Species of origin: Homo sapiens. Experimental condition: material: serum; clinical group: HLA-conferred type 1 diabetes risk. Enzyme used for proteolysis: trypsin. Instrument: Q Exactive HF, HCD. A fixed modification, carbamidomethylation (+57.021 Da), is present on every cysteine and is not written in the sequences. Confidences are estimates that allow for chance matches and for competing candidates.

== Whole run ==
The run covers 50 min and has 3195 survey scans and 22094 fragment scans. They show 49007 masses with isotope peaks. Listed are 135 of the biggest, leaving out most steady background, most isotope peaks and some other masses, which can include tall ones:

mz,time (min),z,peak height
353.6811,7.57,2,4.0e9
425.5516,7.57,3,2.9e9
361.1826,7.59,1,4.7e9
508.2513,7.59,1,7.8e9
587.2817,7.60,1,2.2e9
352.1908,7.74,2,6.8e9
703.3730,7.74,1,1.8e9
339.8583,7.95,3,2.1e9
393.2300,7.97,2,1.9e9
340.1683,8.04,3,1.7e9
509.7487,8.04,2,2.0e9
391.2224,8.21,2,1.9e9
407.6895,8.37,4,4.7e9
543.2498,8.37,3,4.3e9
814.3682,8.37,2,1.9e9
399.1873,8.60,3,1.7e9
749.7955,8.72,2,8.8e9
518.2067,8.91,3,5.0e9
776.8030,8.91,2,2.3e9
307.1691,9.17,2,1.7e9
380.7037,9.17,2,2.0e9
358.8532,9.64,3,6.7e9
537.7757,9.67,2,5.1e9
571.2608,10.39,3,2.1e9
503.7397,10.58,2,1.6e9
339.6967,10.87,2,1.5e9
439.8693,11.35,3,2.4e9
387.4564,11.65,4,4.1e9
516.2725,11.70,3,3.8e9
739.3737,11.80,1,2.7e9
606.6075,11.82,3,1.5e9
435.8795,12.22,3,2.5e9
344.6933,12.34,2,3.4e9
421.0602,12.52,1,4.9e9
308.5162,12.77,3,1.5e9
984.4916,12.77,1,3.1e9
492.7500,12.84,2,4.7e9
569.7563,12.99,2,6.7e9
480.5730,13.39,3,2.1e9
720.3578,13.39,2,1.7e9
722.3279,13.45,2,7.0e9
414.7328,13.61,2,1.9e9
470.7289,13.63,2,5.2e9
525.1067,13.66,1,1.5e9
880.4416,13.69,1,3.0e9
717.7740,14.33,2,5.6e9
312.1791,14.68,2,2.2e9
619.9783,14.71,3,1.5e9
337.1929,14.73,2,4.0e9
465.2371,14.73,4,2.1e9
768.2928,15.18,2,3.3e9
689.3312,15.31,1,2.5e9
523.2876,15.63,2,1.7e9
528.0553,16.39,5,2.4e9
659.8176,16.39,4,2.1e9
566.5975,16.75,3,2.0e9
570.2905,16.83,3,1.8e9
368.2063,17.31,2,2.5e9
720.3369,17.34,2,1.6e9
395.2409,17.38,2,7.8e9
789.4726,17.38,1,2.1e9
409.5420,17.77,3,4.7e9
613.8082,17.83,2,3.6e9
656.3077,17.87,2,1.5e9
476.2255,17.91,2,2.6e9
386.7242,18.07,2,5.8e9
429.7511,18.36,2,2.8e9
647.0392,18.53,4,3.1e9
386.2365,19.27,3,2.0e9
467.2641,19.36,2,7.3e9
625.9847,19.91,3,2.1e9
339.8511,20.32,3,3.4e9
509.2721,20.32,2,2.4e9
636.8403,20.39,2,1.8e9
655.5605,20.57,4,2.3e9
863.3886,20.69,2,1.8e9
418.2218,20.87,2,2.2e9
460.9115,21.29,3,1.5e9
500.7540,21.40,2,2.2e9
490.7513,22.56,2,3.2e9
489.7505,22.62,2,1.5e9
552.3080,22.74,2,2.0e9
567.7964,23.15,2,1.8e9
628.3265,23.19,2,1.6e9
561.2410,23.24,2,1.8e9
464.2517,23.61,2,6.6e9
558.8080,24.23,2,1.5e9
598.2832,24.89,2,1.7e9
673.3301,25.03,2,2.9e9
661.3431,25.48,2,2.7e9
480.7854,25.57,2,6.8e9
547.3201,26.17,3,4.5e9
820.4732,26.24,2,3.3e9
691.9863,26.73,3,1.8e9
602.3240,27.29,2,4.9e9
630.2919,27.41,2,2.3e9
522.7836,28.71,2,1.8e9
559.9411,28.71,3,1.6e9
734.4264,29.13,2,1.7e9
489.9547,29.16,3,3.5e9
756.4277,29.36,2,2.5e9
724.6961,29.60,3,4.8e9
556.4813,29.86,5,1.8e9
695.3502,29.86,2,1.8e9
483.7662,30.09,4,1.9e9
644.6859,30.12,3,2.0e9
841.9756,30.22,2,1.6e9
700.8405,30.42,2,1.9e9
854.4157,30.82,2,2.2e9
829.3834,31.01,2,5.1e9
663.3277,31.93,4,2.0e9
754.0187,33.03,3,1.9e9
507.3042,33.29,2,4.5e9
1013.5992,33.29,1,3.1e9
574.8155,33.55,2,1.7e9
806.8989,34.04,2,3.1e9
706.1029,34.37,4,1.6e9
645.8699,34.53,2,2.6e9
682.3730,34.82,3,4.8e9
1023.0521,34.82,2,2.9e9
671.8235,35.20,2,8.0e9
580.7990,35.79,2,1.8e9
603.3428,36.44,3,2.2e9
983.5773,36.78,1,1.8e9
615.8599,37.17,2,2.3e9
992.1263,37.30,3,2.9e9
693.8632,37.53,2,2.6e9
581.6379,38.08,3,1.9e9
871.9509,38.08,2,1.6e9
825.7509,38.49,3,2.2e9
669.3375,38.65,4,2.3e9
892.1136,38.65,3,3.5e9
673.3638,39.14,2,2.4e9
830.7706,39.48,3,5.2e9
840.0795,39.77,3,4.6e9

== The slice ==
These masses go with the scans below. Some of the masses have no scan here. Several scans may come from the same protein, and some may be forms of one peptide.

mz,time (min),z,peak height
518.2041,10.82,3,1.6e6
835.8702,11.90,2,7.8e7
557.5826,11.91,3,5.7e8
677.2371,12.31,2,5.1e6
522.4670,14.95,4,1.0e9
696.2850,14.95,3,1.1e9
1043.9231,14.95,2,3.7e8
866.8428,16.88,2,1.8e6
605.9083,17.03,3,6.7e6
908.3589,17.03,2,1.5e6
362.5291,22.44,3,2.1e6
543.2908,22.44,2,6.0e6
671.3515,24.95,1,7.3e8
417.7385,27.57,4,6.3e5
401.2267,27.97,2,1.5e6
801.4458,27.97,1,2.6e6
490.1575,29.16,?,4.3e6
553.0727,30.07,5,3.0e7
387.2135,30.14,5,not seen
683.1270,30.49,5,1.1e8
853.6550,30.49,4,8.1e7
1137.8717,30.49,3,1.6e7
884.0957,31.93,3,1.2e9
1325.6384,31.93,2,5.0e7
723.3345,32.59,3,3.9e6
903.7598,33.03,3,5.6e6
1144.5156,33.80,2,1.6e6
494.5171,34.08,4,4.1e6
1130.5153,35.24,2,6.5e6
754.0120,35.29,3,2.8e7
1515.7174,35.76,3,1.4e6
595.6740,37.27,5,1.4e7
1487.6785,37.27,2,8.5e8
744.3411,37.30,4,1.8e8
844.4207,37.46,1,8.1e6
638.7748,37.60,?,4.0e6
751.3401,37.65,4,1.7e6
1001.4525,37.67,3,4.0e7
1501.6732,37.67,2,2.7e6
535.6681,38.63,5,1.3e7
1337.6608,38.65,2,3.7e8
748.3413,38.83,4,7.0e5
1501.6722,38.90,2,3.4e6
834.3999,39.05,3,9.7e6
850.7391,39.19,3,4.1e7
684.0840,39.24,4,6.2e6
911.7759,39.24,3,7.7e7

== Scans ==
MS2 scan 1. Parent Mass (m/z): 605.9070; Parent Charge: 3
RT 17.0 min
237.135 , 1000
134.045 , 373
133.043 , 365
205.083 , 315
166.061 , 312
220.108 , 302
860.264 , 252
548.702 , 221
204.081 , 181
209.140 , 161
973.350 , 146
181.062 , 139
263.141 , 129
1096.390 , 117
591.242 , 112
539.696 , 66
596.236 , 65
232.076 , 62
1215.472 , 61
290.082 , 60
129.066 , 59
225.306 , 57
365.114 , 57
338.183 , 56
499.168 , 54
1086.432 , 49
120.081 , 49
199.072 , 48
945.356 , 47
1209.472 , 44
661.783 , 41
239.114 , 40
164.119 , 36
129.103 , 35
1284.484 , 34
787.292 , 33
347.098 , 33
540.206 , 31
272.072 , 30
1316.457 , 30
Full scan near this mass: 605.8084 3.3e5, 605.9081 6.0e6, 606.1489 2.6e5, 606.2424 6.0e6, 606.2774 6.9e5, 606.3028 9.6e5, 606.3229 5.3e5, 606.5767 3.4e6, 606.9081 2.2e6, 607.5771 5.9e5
Peak identities:
133.04  immonium C(cam)
134.05  y1+
204.08  int CA-CO
205.08  y2+
209.14  a2+
232.08  int CA
237.14  b2+
239.11  int HT
272.07  int EC-H2O
290.08  int EC
338.18  b3+
347.10  y3-H2O+
365.11  y3+
539.70  b9-H2O++
548.70  b9++
596.24  b10-H2O++
661.78  b11++
787.29  b6+
1096.39  b9+
1209.47  b10+
Likeliest peptide: VHTECCHGDLLECAD
Confidence: confident
Source protein: Albumin (ALB, P02768)

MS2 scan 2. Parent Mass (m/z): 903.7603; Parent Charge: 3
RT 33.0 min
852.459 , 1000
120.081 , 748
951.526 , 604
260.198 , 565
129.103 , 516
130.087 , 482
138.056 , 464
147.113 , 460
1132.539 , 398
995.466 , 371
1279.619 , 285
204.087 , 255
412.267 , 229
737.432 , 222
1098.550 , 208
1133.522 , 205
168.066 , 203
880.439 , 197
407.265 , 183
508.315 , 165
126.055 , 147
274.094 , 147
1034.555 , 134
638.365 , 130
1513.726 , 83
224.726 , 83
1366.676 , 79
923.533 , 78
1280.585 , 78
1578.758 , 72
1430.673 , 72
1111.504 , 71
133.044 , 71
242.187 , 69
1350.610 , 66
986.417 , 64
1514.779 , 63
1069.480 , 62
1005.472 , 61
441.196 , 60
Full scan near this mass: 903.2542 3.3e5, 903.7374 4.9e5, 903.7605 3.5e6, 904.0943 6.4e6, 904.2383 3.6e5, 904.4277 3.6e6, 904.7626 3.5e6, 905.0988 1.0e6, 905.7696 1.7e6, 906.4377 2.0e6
Peak identities:
120.08  immonium F
129.10  a1+
130.09  y1-NH3+
133.04  immonium C(cam)
147.11  y1+
242.19  y2-H2O+
260.20  y2+
407.27  y3+
412.27  b3+
441.20  int PEVD
508.32  y4+
638.37  b5+
737.43  b6+
852.46  b7+
880.44  y7+
923.53  a8+
951.53  b8+
995.47  y8+
1098.55  b9+
1132.54  y9+
1366.68  b12-CH4SO+
1430.67  b12+
Likeliest peptide: [Carbamyl]-LVRPEVDVM[Oxidation]CTAFHDNEETFLK
Confidence: fairly confident
Source protein: Albumin (ALB, P02768)

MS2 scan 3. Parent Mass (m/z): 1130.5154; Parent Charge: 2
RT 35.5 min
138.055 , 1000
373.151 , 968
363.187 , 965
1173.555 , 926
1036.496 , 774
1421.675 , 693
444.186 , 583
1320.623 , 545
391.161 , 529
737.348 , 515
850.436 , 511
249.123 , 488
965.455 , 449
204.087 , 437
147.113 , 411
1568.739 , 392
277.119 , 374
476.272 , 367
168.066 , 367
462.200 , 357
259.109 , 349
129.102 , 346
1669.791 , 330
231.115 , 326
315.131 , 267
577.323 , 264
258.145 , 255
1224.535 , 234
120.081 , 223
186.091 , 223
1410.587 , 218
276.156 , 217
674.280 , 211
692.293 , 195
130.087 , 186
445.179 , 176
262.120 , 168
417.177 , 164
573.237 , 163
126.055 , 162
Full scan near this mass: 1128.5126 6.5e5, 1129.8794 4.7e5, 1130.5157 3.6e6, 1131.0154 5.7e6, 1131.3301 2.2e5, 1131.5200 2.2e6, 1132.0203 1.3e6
Peak identities:
120.08  immonium F
129.10  y1-H2O+
130.09  y1-NH3+
147.11  y1+
249.12  a2+
258.15  y2-H2O+
259.11  b2-H2O+
262.12  int FN
276.16  y2+
277.12  b2+
315.13  int NAE
363.19  y3+
373.15  b3-H2O+
391.16  b3+
444.19  b4-H2O+
445.18  b4-NH3+
462.20  b4+
476.27  y4+
573.24  b5-H2O+
577.32  y5+
674.28  b6-H2O+
692.29  b6+
737.35  y6+
850.44  y7+
965.46  y8+
1036.50  y9+
1173.56  y10+
1224.54  b10+
1320.62  y11+
1410.59  b12+
1421.68  y12+
1568.74  y13+
1669.79  y14+
Likeliest peptide: EFNAETFTFHADICTLSEK
Confidence: confident
Source protein: Albumin (ALB, P02768)

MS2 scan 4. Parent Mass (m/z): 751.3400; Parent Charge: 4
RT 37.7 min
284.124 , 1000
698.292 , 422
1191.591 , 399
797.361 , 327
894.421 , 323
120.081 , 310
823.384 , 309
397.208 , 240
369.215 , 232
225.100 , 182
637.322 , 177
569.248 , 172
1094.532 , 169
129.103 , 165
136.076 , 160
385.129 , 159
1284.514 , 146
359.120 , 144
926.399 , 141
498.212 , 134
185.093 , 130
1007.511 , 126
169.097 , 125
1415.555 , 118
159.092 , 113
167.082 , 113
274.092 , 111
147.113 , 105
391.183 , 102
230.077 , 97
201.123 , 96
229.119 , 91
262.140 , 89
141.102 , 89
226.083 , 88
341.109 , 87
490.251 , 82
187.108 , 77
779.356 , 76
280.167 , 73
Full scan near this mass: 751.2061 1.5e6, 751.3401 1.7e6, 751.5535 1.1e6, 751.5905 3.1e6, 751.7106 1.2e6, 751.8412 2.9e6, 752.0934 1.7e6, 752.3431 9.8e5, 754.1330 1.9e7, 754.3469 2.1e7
Peak identities:
120.08  immonium F
129.10  y1-H2O+
141.10  int PA-CO
147.11  y1+
167.08  int PS-H2O
169.10  int PA
185.09  int PS
201.12  int SL
225.10  b2+
229.12  int EV
230.08  int ND
262.14  y2+
284.12  int PAD
341.11  int END-H2O
359.12  int END
369.22  int PSLA
385.13  b3+
391.18  y3+
397.21  int PADL
490.25  y4+
498.21  b4+
569.25  b5+
637.32  y5+
698.29  b6+
779.36  b7-H2O+
797.36  b7+
823.38  y7+
894.42  y8+
926.40  b8+
1007.51  y9+
1094.53  y10+
1191.59  y11+
1284.51  b11+
1415.56  b12+
Likeliest peptide: SHCIAEVENDEMPADLPSLAADFVES[Formyl]K
Confidence: fairly confident
Source protein: Albumin (ALB, P02768)

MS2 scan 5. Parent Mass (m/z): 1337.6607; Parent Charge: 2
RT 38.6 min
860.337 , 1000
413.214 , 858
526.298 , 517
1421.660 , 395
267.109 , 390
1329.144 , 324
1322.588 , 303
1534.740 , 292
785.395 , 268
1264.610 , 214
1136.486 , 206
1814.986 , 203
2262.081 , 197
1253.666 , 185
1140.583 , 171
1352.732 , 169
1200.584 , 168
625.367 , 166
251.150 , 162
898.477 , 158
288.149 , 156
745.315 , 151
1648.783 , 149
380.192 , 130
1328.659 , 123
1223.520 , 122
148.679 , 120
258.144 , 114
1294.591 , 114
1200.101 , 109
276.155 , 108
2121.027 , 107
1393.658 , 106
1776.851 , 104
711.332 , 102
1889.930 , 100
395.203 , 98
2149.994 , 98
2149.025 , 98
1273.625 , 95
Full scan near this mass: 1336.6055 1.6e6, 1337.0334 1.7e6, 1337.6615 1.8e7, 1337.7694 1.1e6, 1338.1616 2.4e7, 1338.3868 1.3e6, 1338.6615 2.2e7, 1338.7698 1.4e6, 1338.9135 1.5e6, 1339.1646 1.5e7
Peak identities:
251.15  int LH
258.14  y2-H2O+
267.11  int HE
276.16  y2+
288.15  b2+
380.19  int LHE
395.20  y3-H2O+
413.21  y3+
526.30  y4+
625.37  y5+
711.33  b12++
745.32  b6+
785.40  y6+
860.34  b7+
898.48  y7+
1136.49  b9+
1140.58  y9+
1223.52  b10+
1253.67  y10+
1264.61  b21++
1294.59  a11+
1322.59  b11+
1328.66  parent-H2O++
1329.14  parent-NH3++
1352.73  y11+
1393.66  a12+
1421.66  b12+
1534.74  b13+
1648.78  b14+
1776.85  b15+
1814.99  y15+
1889.93  b16+
2121.03  a18+
2149.03  b18+
Likeliest peptide: RMPCAEDYLSVVLNQLCVLHEK
Confidence: confident
Source protein: Albumin (ALB, P02768)

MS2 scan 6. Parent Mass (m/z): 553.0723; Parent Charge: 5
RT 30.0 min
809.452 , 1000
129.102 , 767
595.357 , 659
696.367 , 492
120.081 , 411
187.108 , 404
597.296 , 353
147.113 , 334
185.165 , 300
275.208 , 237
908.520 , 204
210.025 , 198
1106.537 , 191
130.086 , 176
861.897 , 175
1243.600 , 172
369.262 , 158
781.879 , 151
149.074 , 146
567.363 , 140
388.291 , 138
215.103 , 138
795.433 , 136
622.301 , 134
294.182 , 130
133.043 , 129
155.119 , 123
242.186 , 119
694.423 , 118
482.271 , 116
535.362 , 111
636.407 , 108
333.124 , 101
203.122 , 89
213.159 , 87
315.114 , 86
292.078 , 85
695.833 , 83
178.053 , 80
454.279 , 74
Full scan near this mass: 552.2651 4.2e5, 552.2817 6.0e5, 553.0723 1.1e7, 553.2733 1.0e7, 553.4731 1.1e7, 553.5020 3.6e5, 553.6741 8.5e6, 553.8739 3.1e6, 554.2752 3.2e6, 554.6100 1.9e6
Peak identities:
120.08  immonium F
129.10  y1-H2O+
130.09  y1-NH3+
133.04  immonium C(cam)
147.11  y1+
185.17  a2+
187.11  int VD-CO
213.16  b2+
215.10  int VD
242.19  int LK
275.21  y2+
292.08  int MC
315.11  int CTA-H2O
333.12  int CTA
369.26  b3+
388.29  y3+
482.27  int VRPE
535.36  y4+
567.36  a5+
595.36  b5+
622.30  y10++
636.41  y5+
694.42  b6+
695.83  y11++
781.88  y13++
809.45  b7+
861.90  y14++
908.52  b8+
1106.54  y9+
1243.60  y10+
Likeliest peptide: LVRPEVDVMCTAFHDN[Ammonia-loss]EETFLKK
Confidence: leaning
Source protein: Albumin (ALB, P02768), if the peptide is right

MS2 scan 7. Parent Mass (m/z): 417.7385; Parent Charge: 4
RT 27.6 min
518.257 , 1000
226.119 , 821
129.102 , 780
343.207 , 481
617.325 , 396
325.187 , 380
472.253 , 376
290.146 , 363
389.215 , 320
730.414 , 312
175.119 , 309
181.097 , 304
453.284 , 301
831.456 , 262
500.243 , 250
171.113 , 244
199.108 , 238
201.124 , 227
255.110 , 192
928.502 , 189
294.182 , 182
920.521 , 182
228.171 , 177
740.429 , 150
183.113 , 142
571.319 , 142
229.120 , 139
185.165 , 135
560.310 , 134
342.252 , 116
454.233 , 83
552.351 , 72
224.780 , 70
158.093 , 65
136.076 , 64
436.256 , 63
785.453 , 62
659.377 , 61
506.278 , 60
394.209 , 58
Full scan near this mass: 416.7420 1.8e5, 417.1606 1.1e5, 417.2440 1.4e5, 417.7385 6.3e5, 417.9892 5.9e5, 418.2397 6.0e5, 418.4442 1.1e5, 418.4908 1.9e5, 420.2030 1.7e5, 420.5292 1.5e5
Peak identities:
158.09  y1-NH3+
171.11  int TP-CO
175.12  y1+
181.10  int TP-H2O
199.11  int TP
201.12  int VE-CO
226.12  int PQ
228.17  b2+
229.12  int VE
290.15  y2+
325.19  int VPQ
389.22  y3+
436.26  b4-NH3+
453.28  b4+
500.24  y4-H2O+
506.28  y9-H2O++
518.26  y4+
552.35  b5+
617.33  y5+
730.41  y6+
740.43  b7+
831.46  y7+
920.52  b9-H2O+
928.50  y8+
Likeliest peptide: KVPQVSTPTLVEVS[Formyl]R
Confidence: fairly confident
Source protein: Albumin (ALB, P02768)

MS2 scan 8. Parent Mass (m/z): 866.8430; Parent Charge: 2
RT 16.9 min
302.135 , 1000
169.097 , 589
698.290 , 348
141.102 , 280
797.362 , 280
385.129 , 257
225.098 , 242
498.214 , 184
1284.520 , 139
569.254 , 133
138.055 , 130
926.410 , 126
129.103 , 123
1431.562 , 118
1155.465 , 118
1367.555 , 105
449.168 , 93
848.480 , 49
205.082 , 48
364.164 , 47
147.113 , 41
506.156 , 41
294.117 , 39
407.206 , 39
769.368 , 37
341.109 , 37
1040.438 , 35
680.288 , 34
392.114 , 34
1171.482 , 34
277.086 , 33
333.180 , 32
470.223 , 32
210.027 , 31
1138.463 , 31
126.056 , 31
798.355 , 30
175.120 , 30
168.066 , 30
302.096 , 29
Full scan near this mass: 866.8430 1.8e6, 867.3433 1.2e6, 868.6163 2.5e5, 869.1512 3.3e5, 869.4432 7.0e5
Relative to scan 4, this peptide measures about 1269.66 Da lighter. Shared peaks include that scan's b2+, b3+, b4+, b5+, b6+, b7+, b8+ and b11+.
Peak identities:
141.10  int PA-CO
169.10  int PA
205.08  y2+
225.10  b2+
277.09  int EM[Oxidation]
302.14  y3+
385.13  b3+
392.11  int DEM[Oxidation]
449.17  y4+
498.21  b4+
506.16  int NDEM[Oxidation]
569.25  b5+
680.29  b6-H2O+
698.29  b6+
769.37  a7+
797.36  b7+
926.41  b8+
1040.44  b9+
1138.46  b10-NH3+
1155.47  b10+
1171.48  y11-CH4SO+
1284.52  b11+
1367.56  b12-CH4SO+
1431.56  b12+
Likeliest peptide: SHCIAEVENDEM[Oxidation]PAD
Confidence: confident
Source protein: Albumin (ALB, P02768)

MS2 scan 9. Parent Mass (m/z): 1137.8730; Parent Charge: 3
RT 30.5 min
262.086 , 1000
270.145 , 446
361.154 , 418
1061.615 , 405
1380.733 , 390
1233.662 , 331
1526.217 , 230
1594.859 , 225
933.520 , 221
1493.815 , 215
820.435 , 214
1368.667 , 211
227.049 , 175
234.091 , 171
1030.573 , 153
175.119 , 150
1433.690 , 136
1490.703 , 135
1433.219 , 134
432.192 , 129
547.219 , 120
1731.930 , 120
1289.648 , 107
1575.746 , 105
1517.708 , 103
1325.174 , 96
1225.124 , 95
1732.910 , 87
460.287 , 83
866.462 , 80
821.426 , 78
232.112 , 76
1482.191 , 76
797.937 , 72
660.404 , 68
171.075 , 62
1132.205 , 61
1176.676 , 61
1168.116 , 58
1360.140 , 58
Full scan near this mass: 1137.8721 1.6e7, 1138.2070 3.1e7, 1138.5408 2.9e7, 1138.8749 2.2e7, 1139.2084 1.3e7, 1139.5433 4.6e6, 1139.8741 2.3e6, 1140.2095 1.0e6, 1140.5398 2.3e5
Peak identities:
175.12  y1+
234.09  a2+
262.09  b2+
361.15  b3+
432.19  b4+
460.29  y4+
547.22  b5+
660.40  y6+
797.94  y14++
820.44  y7+
866.46  y15++
933.52  y8+
1030.57  y18++
1061.62  y9+
1132.21  parent-NH3+++
1225.12  y21++
1233.66  y11+
1289.65  y22++
1325.17  y23++
1368.67  y24++
1380.73  y12+
1482.19  y26-NH3++
1490.70  y26++
1493.82  y13+
1517.71  y27-NH3++
1526.22  y27++
1575.75  y28++
1594.86  y14+
1731.93  y15+
Likeliest peptide: TCVADESAENCDKSLHTLFGDKLCTVATLR
Confidence: confident
Source protein: Albumin (ALB, P02768)

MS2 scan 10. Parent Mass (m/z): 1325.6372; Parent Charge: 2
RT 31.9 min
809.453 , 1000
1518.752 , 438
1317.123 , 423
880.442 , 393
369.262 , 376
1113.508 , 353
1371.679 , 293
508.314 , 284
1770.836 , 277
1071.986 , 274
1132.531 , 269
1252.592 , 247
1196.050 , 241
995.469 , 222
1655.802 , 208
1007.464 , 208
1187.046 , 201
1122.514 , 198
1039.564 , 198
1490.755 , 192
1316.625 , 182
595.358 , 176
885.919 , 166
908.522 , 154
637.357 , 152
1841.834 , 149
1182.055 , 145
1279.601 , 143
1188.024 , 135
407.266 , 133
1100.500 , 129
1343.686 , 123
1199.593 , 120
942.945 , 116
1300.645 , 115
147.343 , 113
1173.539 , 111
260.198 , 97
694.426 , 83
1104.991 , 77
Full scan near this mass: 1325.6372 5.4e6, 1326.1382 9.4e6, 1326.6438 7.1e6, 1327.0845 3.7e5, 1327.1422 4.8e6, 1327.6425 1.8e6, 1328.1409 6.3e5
Compared with scan 2, the neutral mass is about 59.00 Da lighter. Recurring here: that scan's y2+, y3+, y4+, y7+, y8+ and y9+. Moved by the same mass: scan 2's b9+ to 1039.56, b12+ to 1371.68.
Peak identities:
260.20  y2+
369.26  b3+
407.27  y3+
508.31  y4+
595.36  b5+
637.36  y5+
694.43  b6+
809.45  b7+
880.44  y7+
885.92  b15++
908.52  b8+
942.95  b16++
995.47  y8+
1007.46  b17++
1039.56  b9+
1071.99  b18++
1113.51  b19-H2O++
1122.51  b19++
1132.53  y9+
1187.05  b20-H2O++
1196.05  b20++
1199.59  b10+
1252.59  b21++
1279.60  y10+
1300.65  b11+
1316.63  parent-H2O++
1317.12  parent-NH3++
1343.69  a12+
1371.68  b12+
1490.76  a13+
1518.75  b13+
1655.80  b14+
1770.84  b15+
1841.83  y15+
Likeliest peptide: LVRPEVDVMCTAFHDNEETFLK
Confidence: confident
Source protein: Albumin (ALB, P02768)

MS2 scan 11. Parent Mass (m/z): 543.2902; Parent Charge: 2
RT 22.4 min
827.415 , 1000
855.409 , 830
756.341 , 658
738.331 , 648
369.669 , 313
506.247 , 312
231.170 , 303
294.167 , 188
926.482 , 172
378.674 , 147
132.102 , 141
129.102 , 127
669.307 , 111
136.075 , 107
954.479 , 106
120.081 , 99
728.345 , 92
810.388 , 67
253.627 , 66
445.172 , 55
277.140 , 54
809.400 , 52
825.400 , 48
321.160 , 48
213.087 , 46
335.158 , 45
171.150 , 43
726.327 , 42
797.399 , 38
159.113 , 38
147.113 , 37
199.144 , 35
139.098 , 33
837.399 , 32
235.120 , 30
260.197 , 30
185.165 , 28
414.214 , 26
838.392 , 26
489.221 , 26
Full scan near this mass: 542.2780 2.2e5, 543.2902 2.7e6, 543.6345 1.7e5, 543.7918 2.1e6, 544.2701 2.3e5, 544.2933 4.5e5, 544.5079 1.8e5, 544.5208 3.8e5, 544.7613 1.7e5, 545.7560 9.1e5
Peak identities:
132.10  y1+
136.08  immonium Y
171.15  int VV-CO
199.14  int VV
213.09  int PD
231.17  y2+
235.12  int HP
253.63  b4++
277.14  b2-NH3+
294.17  b2+
335.16  b5++
369.67  b6-H2O++
378.67  b6++
489.22  b4-NH3+
506.25  b4+
669.31  b5+
728.35  a6+
738.33  b6-H2O+
756.34  b6+
827.42  a7+
837.40  b7-H2O+
855.41  b7+
926.48  a8+
954.48  b8+
Likeliest peptide: RHPDYSVVL
Confidence: confident
Source protein: Albumin (ALB, P02768)

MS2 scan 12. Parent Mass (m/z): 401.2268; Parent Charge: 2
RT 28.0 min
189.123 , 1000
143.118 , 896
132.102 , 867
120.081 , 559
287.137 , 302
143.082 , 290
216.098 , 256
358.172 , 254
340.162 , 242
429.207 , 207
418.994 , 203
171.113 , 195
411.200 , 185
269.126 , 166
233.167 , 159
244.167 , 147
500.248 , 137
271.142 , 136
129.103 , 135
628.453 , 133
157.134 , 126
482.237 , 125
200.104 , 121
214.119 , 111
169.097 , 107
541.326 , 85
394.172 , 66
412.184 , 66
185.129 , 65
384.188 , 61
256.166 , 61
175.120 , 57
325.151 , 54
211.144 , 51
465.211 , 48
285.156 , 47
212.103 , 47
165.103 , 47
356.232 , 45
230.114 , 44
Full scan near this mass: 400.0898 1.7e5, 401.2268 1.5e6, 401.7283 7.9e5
Peak identities:
132.10  y1+
143.08  b2+
157.13  int AL-CO
171.11  y2-H2O+
185.13  int AL
189.12  y2+
200.10  int QA
212.10  b3-H2O+
216.10  int SQ
230.11  b3+
256.17  int AAL
269.13  int ASQ-H2O
271.14  int QAA
287.14  int ASQ
340.16  b4-H2O+
358.17  b4+
411.20  b5-H2O+
412.18  b5-NH3+
429.21  b5+
482.24  b6-H2O+
500.25  b6+
Likeliest peptide: AASQAALGL
Confidence: confident
Source protein: Albumin (ALB, P02768)

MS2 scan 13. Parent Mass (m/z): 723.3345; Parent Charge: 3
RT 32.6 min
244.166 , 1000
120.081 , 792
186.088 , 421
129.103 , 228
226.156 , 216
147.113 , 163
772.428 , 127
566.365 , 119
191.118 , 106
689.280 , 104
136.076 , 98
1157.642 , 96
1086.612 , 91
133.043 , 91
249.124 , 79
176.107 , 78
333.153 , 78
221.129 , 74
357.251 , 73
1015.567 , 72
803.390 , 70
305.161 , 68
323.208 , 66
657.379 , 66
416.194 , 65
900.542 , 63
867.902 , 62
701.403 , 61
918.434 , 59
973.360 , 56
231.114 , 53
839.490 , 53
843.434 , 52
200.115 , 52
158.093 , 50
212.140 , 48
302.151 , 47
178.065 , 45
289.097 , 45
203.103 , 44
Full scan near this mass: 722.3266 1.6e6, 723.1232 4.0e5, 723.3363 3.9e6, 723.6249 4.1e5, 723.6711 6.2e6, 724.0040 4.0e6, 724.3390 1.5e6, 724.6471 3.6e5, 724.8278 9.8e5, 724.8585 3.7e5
Peak identities:
120.08  immonium F
129.10  y1-H2O+
133.04  immonium C(cam)
147.11  y1+
158.09  a2+
186.09  b2+
221.13  int FT-CO
226.16  y2-H2O+
231.11  int FT-H2O
244.17  y2+
249.12  int FT
289.10  int CQ
305.16  a3+
333.15  b3+
357.25  y3+
416.19  b4-H2O+
701.40  y6+
772.43  y7+
803.39  y14++
867.90  y15++
900.54  y8+
918.43  y16++
1015.57  y9+
1086.61  y10+
1157.64  y11+
Likeliest peptide: [Carbamyl]-AAFTECCQAADKAACLLPK
Confidence: fairly confident
Source protein: Albumin (ALB, P02768)

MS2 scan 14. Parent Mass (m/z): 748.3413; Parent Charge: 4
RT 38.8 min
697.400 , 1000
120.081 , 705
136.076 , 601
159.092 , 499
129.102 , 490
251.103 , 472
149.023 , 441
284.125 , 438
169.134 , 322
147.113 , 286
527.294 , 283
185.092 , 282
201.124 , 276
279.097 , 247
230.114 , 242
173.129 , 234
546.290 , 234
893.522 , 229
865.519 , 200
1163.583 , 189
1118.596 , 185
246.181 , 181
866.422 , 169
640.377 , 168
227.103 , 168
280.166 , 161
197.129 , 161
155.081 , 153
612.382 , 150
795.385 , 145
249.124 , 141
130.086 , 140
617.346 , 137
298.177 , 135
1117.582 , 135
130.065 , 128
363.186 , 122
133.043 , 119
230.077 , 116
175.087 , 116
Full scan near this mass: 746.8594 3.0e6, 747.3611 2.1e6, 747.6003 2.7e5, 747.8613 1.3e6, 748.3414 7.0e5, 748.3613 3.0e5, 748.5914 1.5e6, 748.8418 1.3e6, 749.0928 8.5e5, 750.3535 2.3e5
Peak identities:
120.08  immonium F
129.10  y1-H2O+
130.09  y1-NH3+
133.04  immonium C(cam)
147.11  y1+
363.19  y3+
795.39  y7+
866.42  y8+
1163.58  y11+
Likeliest peptide: SHCIAEVENDEM[Oxidation]PADLPSLAADFVESK
Confidence: doubtful
Source protein: Albumin (ALB, P02768), if the peptide is right

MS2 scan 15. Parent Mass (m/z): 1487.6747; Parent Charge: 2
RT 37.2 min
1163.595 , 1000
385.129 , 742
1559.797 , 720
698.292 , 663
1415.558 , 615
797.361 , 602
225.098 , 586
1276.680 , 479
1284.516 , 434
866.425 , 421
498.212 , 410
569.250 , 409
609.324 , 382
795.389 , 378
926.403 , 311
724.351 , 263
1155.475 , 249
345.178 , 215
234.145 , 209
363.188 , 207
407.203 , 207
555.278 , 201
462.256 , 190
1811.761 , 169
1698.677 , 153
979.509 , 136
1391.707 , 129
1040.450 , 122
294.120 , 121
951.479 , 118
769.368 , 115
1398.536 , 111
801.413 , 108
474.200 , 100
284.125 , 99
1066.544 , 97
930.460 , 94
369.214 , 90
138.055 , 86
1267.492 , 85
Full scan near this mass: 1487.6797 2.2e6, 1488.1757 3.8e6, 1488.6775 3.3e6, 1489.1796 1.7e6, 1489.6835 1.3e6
Compared with scan 4, the neutral mass is about 28.00 Da lighter. Shared peaks include scan 4's b3+, b4+, b5+, b6+, b7+, b8+, b11+ and b12+. Shifted by that mass: that scan's y2+ to 234.15, y3+ to 363.19, y4+ to 462.26, y5+ to 609.32, y7+ to 795.39.
Peak identities:
225.10  b2+
234.15  y2+
284.13  int PAD
345.18  y3-H2O+
363.19  y3+
369.21  int PSLA
385.13  b3+
462.26  y4+
474.20  int CIAE
498.21  b4+
555.28  int PSLAAD
569.25  b5+
609.32  y5+
698.29  b6+
724.35  y6+
769.37  a7+
795.39  y7+
797.36  b7+
866.43  y8+
926.40  b8+
979.51  y9+
1040.45  b9+
1066.54  y10+
1155.48  b10+
1163.60  y11+
1267.49  b11-NH3+
1276.68  y12+
1284.52  b11+
1391.71  y13+
1398.54  b12-NH3+
1415.56  b12+
1559.80  y15+
1698.68  b15+
1811.76  b16+
Likeliest peptide: SHCIAEVENDEMPADLPSLAADFVESK
Confidence: confident
Source protein: Albumin (ALB, P02768)

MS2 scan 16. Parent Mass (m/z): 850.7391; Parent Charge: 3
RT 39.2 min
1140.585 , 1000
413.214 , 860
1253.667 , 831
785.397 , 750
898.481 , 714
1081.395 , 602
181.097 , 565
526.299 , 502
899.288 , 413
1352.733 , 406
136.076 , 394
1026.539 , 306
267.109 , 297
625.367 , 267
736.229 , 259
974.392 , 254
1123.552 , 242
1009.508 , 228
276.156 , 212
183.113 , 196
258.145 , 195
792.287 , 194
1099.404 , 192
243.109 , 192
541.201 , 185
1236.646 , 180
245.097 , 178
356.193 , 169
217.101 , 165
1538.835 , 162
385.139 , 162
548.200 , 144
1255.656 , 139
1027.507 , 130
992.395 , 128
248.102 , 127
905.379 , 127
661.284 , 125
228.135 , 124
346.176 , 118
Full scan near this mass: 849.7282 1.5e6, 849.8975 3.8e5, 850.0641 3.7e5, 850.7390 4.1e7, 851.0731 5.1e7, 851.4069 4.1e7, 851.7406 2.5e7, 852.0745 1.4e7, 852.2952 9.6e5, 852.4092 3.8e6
Against scan 5, this peptide measures about 124.11 Da lighter. Recurring here: scan 5's y3+, y4+, y5+, y6+, y7+, y9+, y10+ and y11+. Moved by the same mass: scan 5's b7+ to 736.23 (b6+ here), b10+ to 1099.40 (b9+ here).
Peak identities:
136.08  immonium Y
228.14  int LN
243.11  int NQ
258.15  y2-H2O+
267.11  int HE
276.16  y2+
356.19  int LNQ
413.21  y3+
526.30  y4+
625.37  y5+
736.23  b6+
785.40  y6+
898.48  y7+
899.29  b7+
1009.51  y8-NH3+
1026.54  y8+
1081.40  b9-H2O+
1099.40  b9+
1123.55  y9-NH3+
1140.59  y9+
1236.65  y10-NH3+
1253.67  y10+
1352.73  y11+
1538.84  y13+
Likeliest peptide: M[Dioxidation]PCAEDYLSVVLNQLCVLHEK
Confidence: fairly confident
Source protein: Albumin (ALB, P02768)

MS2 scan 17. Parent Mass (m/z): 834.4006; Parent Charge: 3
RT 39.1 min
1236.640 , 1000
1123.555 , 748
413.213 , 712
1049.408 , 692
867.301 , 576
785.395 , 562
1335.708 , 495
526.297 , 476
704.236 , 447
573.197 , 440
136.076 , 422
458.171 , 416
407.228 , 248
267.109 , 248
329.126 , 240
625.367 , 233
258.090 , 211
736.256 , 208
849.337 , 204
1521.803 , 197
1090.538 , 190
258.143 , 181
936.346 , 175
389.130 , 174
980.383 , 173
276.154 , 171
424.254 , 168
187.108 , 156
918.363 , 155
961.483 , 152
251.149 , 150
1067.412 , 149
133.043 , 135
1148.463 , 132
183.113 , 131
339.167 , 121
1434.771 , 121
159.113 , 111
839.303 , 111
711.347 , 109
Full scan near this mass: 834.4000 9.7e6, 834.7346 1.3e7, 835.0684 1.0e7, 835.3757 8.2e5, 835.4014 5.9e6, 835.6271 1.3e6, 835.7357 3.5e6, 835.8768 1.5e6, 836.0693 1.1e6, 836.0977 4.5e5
Compared with scan 16, this peptide measures about 49.02 Da lighter. Recurring here: scan 16's y2+, y3+, y4+, y5+ and y6+.
Peak identities:
133.04  immonium C(cam)
136.08  immonium Y
159.11  int SV-CO
187.11  int SV
251.15  int LH
258.09  int PC
258.14  y2-H2O+
267.11  int HE
276.15  y2+
329.13  int PCA
339.17  int LN[Ammonia-loss]Q
389.13  b3+
413.21  y3+
458.17  int PCAE
526.30  y4+
573.20  int PCAED
625.37  y5+
704.24  b6+
736.26  int PCAEDY
785.40  y6+
839.30  a7+
867.30  b7+
980.38  b8+
1049.41  b9-H2O+
1067.41  b9+
1123.56  y9+
1148.46  b10-H2O+
1236.64  y10+
1335.71  y11+
1434.77  y12+
1521.80  y13+
Likeliest peptide: MPCAEDYLSVVLN[Ammonia-loss]QLCVLHEK
Confidence: tentative
Next best: MPCAEDYLSVVLNQ[Ammonia-loss]LCVLHEK - doubtful
Localization is not certain.
Source protein: Albumin (ALB, P02768), if the peptide is right

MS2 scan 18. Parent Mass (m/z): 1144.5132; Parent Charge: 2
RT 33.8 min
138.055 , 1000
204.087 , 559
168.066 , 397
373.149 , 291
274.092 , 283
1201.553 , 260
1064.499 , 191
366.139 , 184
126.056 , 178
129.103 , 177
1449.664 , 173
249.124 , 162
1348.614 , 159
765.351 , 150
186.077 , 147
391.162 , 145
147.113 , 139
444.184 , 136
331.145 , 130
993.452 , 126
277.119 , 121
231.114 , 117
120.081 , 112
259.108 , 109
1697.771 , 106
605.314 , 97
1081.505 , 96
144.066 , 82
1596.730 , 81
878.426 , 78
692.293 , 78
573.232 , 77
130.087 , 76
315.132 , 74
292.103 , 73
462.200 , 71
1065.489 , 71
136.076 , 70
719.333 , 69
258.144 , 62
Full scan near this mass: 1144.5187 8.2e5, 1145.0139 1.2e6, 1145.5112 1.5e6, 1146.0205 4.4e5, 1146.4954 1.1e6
Relative to scan 3, this peptide measures about 28.00 Da heavier. Shared peaks include scan 3's b2+, b3+, b4+, b6+ and y1+. Moved by the same mass: that scan's y5+ to 605.31, y6+ to 765.35, y7+ to 878.43, y8+ to 993.45, y9+ to 1064.50.
Peak identities:
120.08  immonium F
129.10  y1-H2O+
130.09  y1-NH3+
147.11  y1+
249.12  a2+
258.14  y2-H2O+
259.11  b2-H2O+
277.12  b2+
315.13  int NAE
373.15  b3-H2O+
391.16  b3+
444.18  b4-H2O+
462.20  b4+
573.23  b5-H2O+
605.31  y5+
692.29  b6+
765.35  y6+
878.43  y7+
993.45  y8+
1064.50  y9+
1201.55  y10+
1348.61  y11+
1449.66  y12+
1596.73  y13+
1697.77  y14+
Likeliest peptide: EFNAETFTFHADICTLS[Formyl]EK
Confidence: leaning
Next best: EFNAETFTFHADICT[Formyl]LSEK - doubtful
Localization is not certain.
Source protein: Albumin (ALB, P02768)

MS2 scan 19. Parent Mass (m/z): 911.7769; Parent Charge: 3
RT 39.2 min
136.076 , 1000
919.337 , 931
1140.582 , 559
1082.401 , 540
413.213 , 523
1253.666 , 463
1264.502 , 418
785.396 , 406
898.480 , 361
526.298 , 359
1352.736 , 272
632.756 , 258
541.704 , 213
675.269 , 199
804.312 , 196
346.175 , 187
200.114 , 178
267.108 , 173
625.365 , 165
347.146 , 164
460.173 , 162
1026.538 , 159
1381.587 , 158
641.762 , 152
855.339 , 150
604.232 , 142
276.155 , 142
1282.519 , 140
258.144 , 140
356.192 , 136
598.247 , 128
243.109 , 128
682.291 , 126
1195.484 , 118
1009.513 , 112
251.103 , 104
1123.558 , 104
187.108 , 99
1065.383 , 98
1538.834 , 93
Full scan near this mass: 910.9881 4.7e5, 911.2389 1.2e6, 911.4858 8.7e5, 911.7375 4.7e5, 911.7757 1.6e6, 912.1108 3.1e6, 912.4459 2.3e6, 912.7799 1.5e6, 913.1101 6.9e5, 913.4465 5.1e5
Compared with scan 5, the neutral mass is about 59.00 Da heavier. Recurring here: scan 5's y3+, y4+, y5+, y6+, y7+, y9+, y10+ and y11+. Shifted by that mass: that scan's b2+ to 347.15, b6+ to 804.31, b7+ to 919.34, b9+ to 1195.48, b10+ to 1282.52.
Peak identities:
136.08  immonium Y
187.11  int SV
200.11  b1+
243.11  int NQ
258.14  y2-H2O+
267.11  int HE
276.16  y2+
347.15  b2+
356.19  int LNQ
413.21  y3+
460.17  b7++
526.30  y4+
541.70  b8++
598.25  b9++
604.23  b4+
625.37  y5+
632.76  b10-H2O++
641.76  b10++
675.27  b5+
682.29  b11-H2O++
785.40  y6+
804.31  b6+
855.34  b7-CH4SO+
898.48  y7+
919.34  b7+
1009.51  y8-NH3+
1026.54  y8+
1065.38  b8-NH3+
1082.40  b8+
1123.56  y9-NH3+
1140.58  y9+
1195.48  b9+
1253.67  y10+
1264.50  b10-H2O+
1282.52  b10+
1352.74  y11+
1381.59  b11+
1538.83  y13+
Likeliest peptide: [Carbamyl]-RM[Oxidation]PCAEDYLSVVLNQLCVLHEK
Confidence: fairly confident
Source protein: Albumin (ALB, P02768)

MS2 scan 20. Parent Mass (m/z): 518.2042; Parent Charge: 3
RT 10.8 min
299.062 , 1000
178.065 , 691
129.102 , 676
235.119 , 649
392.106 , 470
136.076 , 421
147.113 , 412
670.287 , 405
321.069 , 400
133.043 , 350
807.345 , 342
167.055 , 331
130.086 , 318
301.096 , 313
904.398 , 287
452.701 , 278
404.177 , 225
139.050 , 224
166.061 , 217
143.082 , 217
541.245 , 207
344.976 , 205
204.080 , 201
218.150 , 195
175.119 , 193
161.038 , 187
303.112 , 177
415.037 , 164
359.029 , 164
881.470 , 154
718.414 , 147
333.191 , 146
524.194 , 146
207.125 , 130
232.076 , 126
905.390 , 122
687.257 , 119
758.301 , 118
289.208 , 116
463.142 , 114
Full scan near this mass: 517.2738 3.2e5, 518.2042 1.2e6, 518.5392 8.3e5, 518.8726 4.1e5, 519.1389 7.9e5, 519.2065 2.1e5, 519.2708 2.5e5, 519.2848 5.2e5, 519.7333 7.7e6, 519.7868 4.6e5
Peak identities:
129.10  y1-H2O+
130.09  y1-NH3+
133.04  a1+
136.08  immonium Y
147.11  y1+
218.15  y2+
303.11  int CAA
321.07  b2+
392.11  b3+
404.18  y6++
452.70  y7++
463.14  b4+
524.19  int PHEC
541.25  y4+
670.29  y5+
687.26  int PHECY
807.35  y6+
904.40  y7+
Likeliest peptide: CCAAADPHECYAK
Confidence: confident
Source protein: Albumin (ALB, P02768)

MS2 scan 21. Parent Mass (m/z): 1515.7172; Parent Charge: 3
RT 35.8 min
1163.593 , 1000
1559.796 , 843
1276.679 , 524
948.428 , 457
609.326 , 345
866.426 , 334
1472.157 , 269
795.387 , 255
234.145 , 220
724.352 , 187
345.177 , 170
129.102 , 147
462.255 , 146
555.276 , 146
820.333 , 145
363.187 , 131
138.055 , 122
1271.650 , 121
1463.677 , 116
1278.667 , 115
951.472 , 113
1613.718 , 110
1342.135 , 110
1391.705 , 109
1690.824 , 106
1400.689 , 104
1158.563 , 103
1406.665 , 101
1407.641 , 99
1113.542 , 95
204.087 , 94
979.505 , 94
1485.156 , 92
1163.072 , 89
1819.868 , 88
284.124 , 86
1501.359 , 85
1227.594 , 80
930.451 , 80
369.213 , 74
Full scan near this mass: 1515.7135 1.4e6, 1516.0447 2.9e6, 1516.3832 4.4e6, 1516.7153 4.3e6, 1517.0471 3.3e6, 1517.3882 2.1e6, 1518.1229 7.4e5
Peak identities: none
Likeliest peptide: no confident match

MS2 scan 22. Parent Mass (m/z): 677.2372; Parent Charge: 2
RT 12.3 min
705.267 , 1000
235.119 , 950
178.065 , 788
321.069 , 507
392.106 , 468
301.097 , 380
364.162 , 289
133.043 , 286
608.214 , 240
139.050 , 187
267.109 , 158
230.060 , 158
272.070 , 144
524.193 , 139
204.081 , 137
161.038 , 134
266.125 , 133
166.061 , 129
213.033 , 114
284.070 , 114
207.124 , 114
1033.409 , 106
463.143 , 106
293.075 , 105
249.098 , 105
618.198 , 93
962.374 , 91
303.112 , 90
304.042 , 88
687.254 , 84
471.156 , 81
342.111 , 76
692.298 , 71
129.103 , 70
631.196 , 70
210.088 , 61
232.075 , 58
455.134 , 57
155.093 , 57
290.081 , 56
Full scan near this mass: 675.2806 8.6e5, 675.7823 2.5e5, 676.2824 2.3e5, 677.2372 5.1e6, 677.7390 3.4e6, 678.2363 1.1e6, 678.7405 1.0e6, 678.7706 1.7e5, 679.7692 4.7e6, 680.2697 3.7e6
Against scan 20, this peptide measures about 199.13 Da lighter. Shared peaks include scan 20's b2+, b3+ and b4+. Moved by the same mass: that scan's y4+ to 342.11 (y2+ here), y5+ to 471.16 (y3+ here), y6+ to 608.21 (y4+ here), y7+ to 705.27 (y5+ here).
Peak identities:
133.04  a1+
293.08  a2+
303.11  int CAA
321.07  b2+
342.11  y2+
364.16  int PHE
392.11  b3+
463.14  b4+
471.16  y3+
524.19  int PHEC
608.21  y4+
631.20  b6-H2O+
687.25  y5-H2O+
705.27  y5+
962.37  y8+
1033.41  y9+
Likeliest peptide: CCAAADPHECY
Confidence: confident
Source protein: Albumin (ALB, P02768)

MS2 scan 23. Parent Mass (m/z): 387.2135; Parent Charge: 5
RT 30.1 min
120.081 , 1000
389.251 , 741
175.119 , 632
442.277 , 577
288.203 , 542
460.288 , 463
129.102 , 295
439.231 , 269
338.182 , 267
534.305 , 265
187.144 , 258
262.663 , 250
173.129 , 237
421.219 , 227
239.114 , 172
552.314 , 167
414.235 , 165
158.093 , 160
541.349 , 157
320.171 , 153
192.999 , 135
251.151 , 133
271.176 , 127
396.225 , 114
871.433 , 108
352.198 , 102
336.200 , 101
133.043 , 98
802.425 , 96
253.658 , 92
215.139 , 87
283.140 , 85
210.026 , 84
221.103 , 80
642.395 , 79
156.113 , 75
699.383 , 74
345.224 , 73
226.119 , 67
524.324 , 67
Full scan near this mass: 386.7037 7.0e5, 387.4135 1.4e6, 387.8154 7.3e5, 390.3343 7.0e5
Peak identities:
120.08  immonium F
133.04  immonium C(cam)
158.09  y1-NH3+
173.13  a2+
175.12  y1+
187.14  int TL-CO
215.14  int TL
221.10  int HT-H2O
239.11  int HT
251.15  int LH
271.18  y2-NH3+
288.20  y2+
320.17  b3-H2O+
338.18  b3+
352.20  int LHT
389.25  y3+
414.24  int GDKL
421.22  b4-H2O+
439.23  b4+
442.28  y4-H2O+
460.29  y4+
534.31  b5-H2O+
541.35  y5-H2O+
552.31  b5+
642.40  y6-H2O+
699.38  b6+
802.43  y7-H2O+
871.43  b8+
Likeliest peptide: SLHTLFGDKLCTVATLR
Confidence: confident
Source protein: Albumin (ALB, P02768)

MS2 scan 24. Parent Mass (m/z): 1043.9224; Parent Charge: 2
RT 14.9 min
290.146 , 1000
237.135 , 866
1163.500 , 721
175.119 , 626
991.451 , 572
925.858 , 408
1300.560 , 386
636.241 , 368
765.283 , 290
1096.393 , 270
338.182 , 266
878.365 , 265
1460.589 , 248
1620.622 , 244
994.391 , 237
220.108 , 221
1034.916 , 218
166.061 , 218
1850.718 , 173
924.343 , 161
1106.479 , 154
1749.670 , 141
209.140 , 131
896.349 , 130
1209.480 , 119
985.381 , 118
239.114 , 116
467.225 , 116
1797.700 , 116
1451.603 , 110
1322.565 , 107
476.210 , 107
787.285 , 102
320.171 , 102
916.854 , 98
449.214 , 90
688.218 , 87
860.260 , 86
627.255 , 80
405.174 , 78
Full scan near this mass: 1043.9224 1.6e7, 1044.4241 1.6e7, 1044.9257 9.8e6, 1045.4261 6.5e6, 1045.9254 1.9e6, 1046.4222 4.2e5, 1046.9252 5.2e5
Compared with scan 1, the neutral mass is about 271.13 Da heavier. The peaks in common include scan 1's b2+, b3+, b6+, b9+ and b10+. Shifted by that mass: that scan's y1+ to 405.17 (y3+ here), y2+ to 476.21 (y4+ here), y3+ to 636.24 (y5+ here).
Peak identities:
175.12  y1+
209.14  a2+
237.14  b2+
239.11  int HT
290.15  y2+
320.17  b3-H2O+
338.18  b3+
405.17  y3+
449.21  b4-H2O+
467.23  b4+
476.21  y4+
627.26  b5+
636.24  y5+
765.28  y6+
787.29  b6+
878.37  y7+
896.35  a7+
916.85  y15-H2O++
924.34  b7+
925.86  y15++
985.38  y16-H2O++
991.45  y8+
994.39  y16++
1034.92  parent-H2O++
1096.39  b9+
1106.48  y9+
1163.50  y10+
1209.48  b10+
1300.56  y11+
1322.57  b11+
1451.60  b12+
1460.59  y12+
1620.62  y13+
1749.67  y14+
1797.70  b15+
1850.72  y15+
Likeliest peptide: VHTECCHGDLLECADDR
Confidence: confident
Source protein: Albumin (ALB, P02768)

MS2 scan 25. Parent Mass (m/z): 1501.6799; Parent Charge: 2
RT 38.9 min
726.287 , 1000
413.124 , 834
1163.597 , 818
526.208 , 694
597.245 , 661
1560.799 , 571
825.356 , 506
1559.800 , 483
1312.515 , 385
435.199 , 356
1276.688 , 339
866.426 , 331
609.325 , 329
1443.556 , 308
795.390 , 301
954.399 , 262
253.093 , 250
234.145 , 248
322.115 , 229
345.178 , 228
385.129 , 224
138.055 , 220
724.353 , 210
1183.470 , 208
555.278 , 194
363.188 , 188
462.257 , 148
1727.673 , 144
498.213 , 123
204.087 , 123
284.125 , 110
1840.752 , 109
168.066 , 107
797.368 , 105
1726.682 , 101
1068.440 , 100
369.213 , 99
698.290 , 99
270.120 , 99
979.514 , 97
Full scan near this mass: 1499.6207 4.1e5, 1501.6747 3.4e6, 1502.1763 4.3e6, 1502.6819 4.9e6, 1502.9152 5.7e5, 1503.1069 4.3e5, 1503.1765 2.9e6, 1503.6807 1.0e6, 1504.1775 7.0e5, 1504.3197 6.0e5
Compared with scan 15, the neutral mass is about 28.01 Da heavier. Recurring here: that scan's y5+, y6+, y7+, y8+, y9+, y11+, y12+ and y15+. Shifted by that mass: scan 15's b6+ to 726.29, b7+ to 825.36, b8+ to 954.40, b9+ to 1068.44, b10+ to 1183.47.
Peak identities:
234.15  y2+
253.09  b2+
284.13  int PAD
345.18  y3-H2O+
363.19  y3+
369.21  int PSLA
385.13  a3+
413.12  b3+
462.26  y4+
498.21  a4+
526.21  b4+
555.28  int PSLAAD
597.25  b5+
609.33  y5+
698.29  a6+
724.35  y6+
726.29  b6+
795.39  y7+
797.37  a7+
825.36  b7+
866.43  y8+
954.40  b8+
979.51  y9+
1068.44  b9+
1163.60  y11+
1183.47  b10+
1276.69  y12+
1312.52  b11+
1443.56  b12+
1559.80  y15+
1560.80  y15+ isotope
1726.68  b15+
1727.67  b15+ isotope
Likeliest peptide: [Formyl]-SHCIAEVENDEMPADLPSLAADFVESK
Confidence: leaning
Next best: S[Formyl]HCIAEVENDEMPADLPSLAADFVESK - doubtful
Localization is not certain.
Source protein: Albumin (ALB, P02768)

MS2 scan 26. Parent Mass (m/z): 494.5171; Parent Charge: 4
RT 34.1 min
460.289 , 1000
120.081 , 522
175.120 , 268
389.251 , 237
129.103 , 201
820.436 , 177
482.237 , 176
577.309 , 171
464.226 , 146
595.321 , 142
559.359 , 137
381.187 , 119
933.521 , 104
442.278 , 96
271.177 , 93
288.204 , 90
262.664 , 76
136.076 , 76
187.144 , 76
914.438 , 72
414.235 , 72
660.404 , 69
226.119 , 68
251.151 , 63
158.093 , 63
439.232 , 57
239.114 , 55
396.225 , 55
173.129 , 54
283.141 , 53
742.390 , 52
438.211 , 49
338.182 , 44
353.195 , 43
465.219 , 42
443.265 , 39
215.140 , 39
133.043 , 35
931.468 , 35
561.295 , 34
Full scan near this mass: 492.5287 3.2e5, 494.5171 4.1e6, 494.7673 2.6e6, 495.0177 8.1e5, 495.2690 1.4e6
Relative to scan 23, the neutral mass is about 43.01 Da heavier. Shared peaks include that scan's y1+, y2+, y3+ and y4+. Shifted by that mass: scan 23's b3+ to 381.19, b4+ to 482.24, b5+ to 595.32, b6+ to 742.39, b8+ to 914.44.
Peak identities:
120.08  immonium F
133.04  immonium C(cam)
158.09  y1-NH3+
175.12  y1+
187.14  int TL-CO
215.14  int TL
226.12  b2-H2O+
239.11  int HT
251.15  int LH
271.18  y2-NH3+
288.20  y2+
353.20  a3+
381.19  b3+
389.25  y3+
414.24  int GDKL
442.28  y4-H2O+
443.27  y4-NH3+
460.29  y4+
464.23  b4-H2O+
482.24  b4+
559.36  y5+
577.31  b5-H2O+
595.32  b5+
660.40  y6+
742.39  b6+
820.44  y7+
914.44  b8+
933.52  y8+
Likeliest peptide: [Carbamyl]-SLHTLFGDKLCTVATLR
Confidence: fairly confident
Source protein: Albumin (ALB, P02768)

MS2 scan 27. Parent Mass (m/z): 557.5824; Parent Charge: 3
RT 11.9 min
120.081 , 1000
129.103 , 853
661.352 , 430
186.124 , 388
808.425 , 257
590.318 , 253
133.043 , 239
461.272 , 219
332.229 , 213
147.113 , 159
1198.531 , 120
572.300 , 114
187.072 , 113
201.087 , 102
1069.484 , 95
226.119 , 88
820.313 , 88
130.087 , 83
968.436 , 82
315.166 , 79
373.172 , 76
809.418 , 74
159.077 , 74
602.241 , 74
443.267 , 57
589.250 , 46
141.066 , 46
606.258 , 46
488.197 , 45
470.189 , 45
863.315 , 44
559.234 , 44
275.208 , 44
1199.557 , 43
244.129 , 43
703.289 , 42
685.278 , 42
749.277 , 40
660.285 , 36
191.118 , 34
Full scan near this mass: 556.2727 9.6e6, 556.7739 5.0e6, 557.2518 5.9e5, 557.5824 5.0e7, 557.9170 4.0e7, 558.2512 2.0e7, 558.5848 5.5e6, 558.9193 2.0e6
Peak identities:
120.08  immonium F
129.10  y1-H2O+
130.09  y1-NH3+
133.04  immonium C(cam)
147.11  y1+
159.08  int EG-CO
186.12  int GK
187.07  int EG
201.09  int AE
244.13  int DK
275.21  y2+
315.17  int EGK
332.23  y3+
373.17  int DKE
443.27  y4-H2O+
461.27  y4+
488.20  int DDKE
572.30  y5-H2O+
590.32  y5+
602.24  b5+
661.35  y6+
685.28  b6-H2O+
703.29  b6+
808.43  y7+
863.32  b7+
1198.53  y10+
Likeliest peptide: [Carbamyl]-ADDKETCFAEEGKK
Confidence: fairly confident
Source protein: Albumin (ALB, P02768)

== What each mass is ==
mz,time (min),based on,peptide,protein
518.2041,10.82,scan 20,CCAAADPHECYAK,ALB
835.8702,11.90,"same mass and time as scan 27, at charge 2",[Carbamyl]-ADDKETCFAEEGKK,ALB
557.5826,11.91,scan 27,[Carbamyl]-ADDKETCFAEEGKK,ALB
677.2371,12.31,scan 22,CCAAADPHECY,ALB
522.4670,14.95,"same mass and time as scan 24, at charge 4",VHTECCHGDLLECADDR,ALB
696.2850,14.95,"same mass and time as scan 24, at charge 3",VHTECCHGDLLECADDR,ALB
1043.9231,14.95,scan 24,VHTECCHGDLLECADDR,ALB
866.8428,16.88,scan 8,SHCIAEVENDEM[Oxidation]PAD,ALB
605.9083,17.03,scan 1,VHTECCHGDLLECAD,ALB
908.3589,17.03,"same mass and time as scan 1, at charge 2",VHTECCHGDLLECAD,ALB
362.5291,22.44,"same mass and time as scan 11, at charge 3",RHPDYSVVL,ALB
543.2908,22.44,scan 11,RHPDYSVVL,ALB
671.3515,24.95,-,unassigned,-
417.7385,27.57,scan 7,KVPQVSTPTLVEVS[Formyl]R,ALB
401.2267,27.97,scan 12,AASQAALGL,ALB
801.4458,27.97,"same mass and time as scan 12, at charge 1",AASQAALGL,ALB
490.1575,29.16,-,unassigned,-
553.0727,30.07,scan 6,LVRPEVDVMCTAFHDN[Ammonia-loss]EETFLKK (uncertain),"ALB, if the peptide is right"
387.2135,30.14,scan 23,SLHTLFGDKLCTVATLR,ALB
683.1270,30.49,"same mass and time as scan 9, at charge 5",TCVADESAENCDKSLHTLFGDKLCTVATLR,ALB
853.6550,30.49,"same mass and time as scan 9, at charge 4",TCVADESAENCDKSLHTLFGDKLCTVATLR,ALB
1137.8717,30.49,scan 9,TCVADESAENCDKSLHTLFGDKLCTVATLR,ALB
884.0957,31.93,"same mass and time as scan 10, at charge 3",LVRPEVDVMCTAFHDNEETFLK,ALB
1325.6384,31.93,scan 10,LVRPEVDVMCTAFHDNEETFLK,ALB
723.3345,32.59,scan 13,[Carbamyl]-AAFTECCQAADKAACLLPK,ALB
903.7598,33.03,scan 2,[Carbamyl]-LVRPEVDVM[Oxidation]CTAFHDNEETFLK,ALB
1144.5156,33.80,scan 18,EFNAETFTFHADICTLS[Formyl]EK (site uncertain),ALB
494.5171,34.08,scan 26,[Carbamyl]-SLHTLFGDKLCTVATLR,ALB
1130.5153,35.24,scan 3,EFNAETFTFHADICTLSEK,ALB
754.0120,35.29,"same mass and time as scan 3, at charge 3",EFNAETFTFHADICTLSEK,ALB
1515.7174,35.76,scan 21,unassigned,-
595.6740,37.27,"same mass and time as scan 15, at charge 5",SHCIAEVENDEMPADLPSLAADFVESK,ALB
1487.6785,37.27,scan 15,SHCIAEVENDEMPADLPSLAADFVESK,ALB
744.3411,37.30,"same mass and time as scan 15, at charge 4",SHCIAEVENDEMPADLPSLAADFVESK,ALB
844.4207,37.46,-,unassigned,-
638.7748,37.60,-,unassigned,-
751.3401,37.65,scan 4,SHCIAEVENDEMPADLPSLAADFVES[Formyl]K,ALB
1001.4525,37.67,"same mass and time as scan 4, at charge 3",SHCIAEVENDEMPADLPSLAADFVES[Formyl]K,ALB
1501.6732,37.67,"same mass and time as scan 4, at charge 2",SHCIAEVENDEMPADLPSLAADFVES[Formyl]K,ALB
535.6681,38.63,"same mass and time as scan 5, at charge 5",RMPCAEDYLSVVLNQLCVLHEK,ALB
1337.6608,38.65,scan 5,RMPCAEDYLSVVLNQLCVLHEK,ALB
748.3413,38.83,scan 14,SHCIAEVENDEM[Oxidation]PADLPSLAADFVESK (only a guess),"ALB, if the peptide is right"
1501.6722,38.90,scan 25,[Formyl]-SHCIAEVENDEMPADLPSLAADFVESK (site uncertain),ALB
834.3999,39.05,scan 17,MPCAEDYLSVVLN[Ammonia-loss]QLCVLHEK (uncertain),"ALB, if the peptide is right"
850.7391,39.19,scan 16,M[Dioxidation]PCAEDYLSVVLNQLCVLHEK,ALB
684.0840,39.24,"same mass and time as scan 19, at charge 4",[Carbamyl]-RM[Oxidation]PCAEDYLSVVLNQLCVLHEK,ALB
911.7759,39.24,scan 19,[Carbamyl]-RM[Oxidation]PCAEDYLSVVLNQLCVLHEK,ALB

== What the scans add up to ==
- Scans 1, 2, 3, 4, 5, 7, 8, 9, 10, 11, 12, 13, 15, 16, 18, 19, 20, 22, 23, 24, 25, 26 and 27: 17 peptides of Albumin (ALB, P02768). These scans cover residues 76-105, 139-160, 187-205, 265-281, 311-337, 361-369, 384-396, 438-452, 469-490, 525-543, 585-598 and 601-609 of its 609 residues. Scans 6, 14 and 17 may belong here too.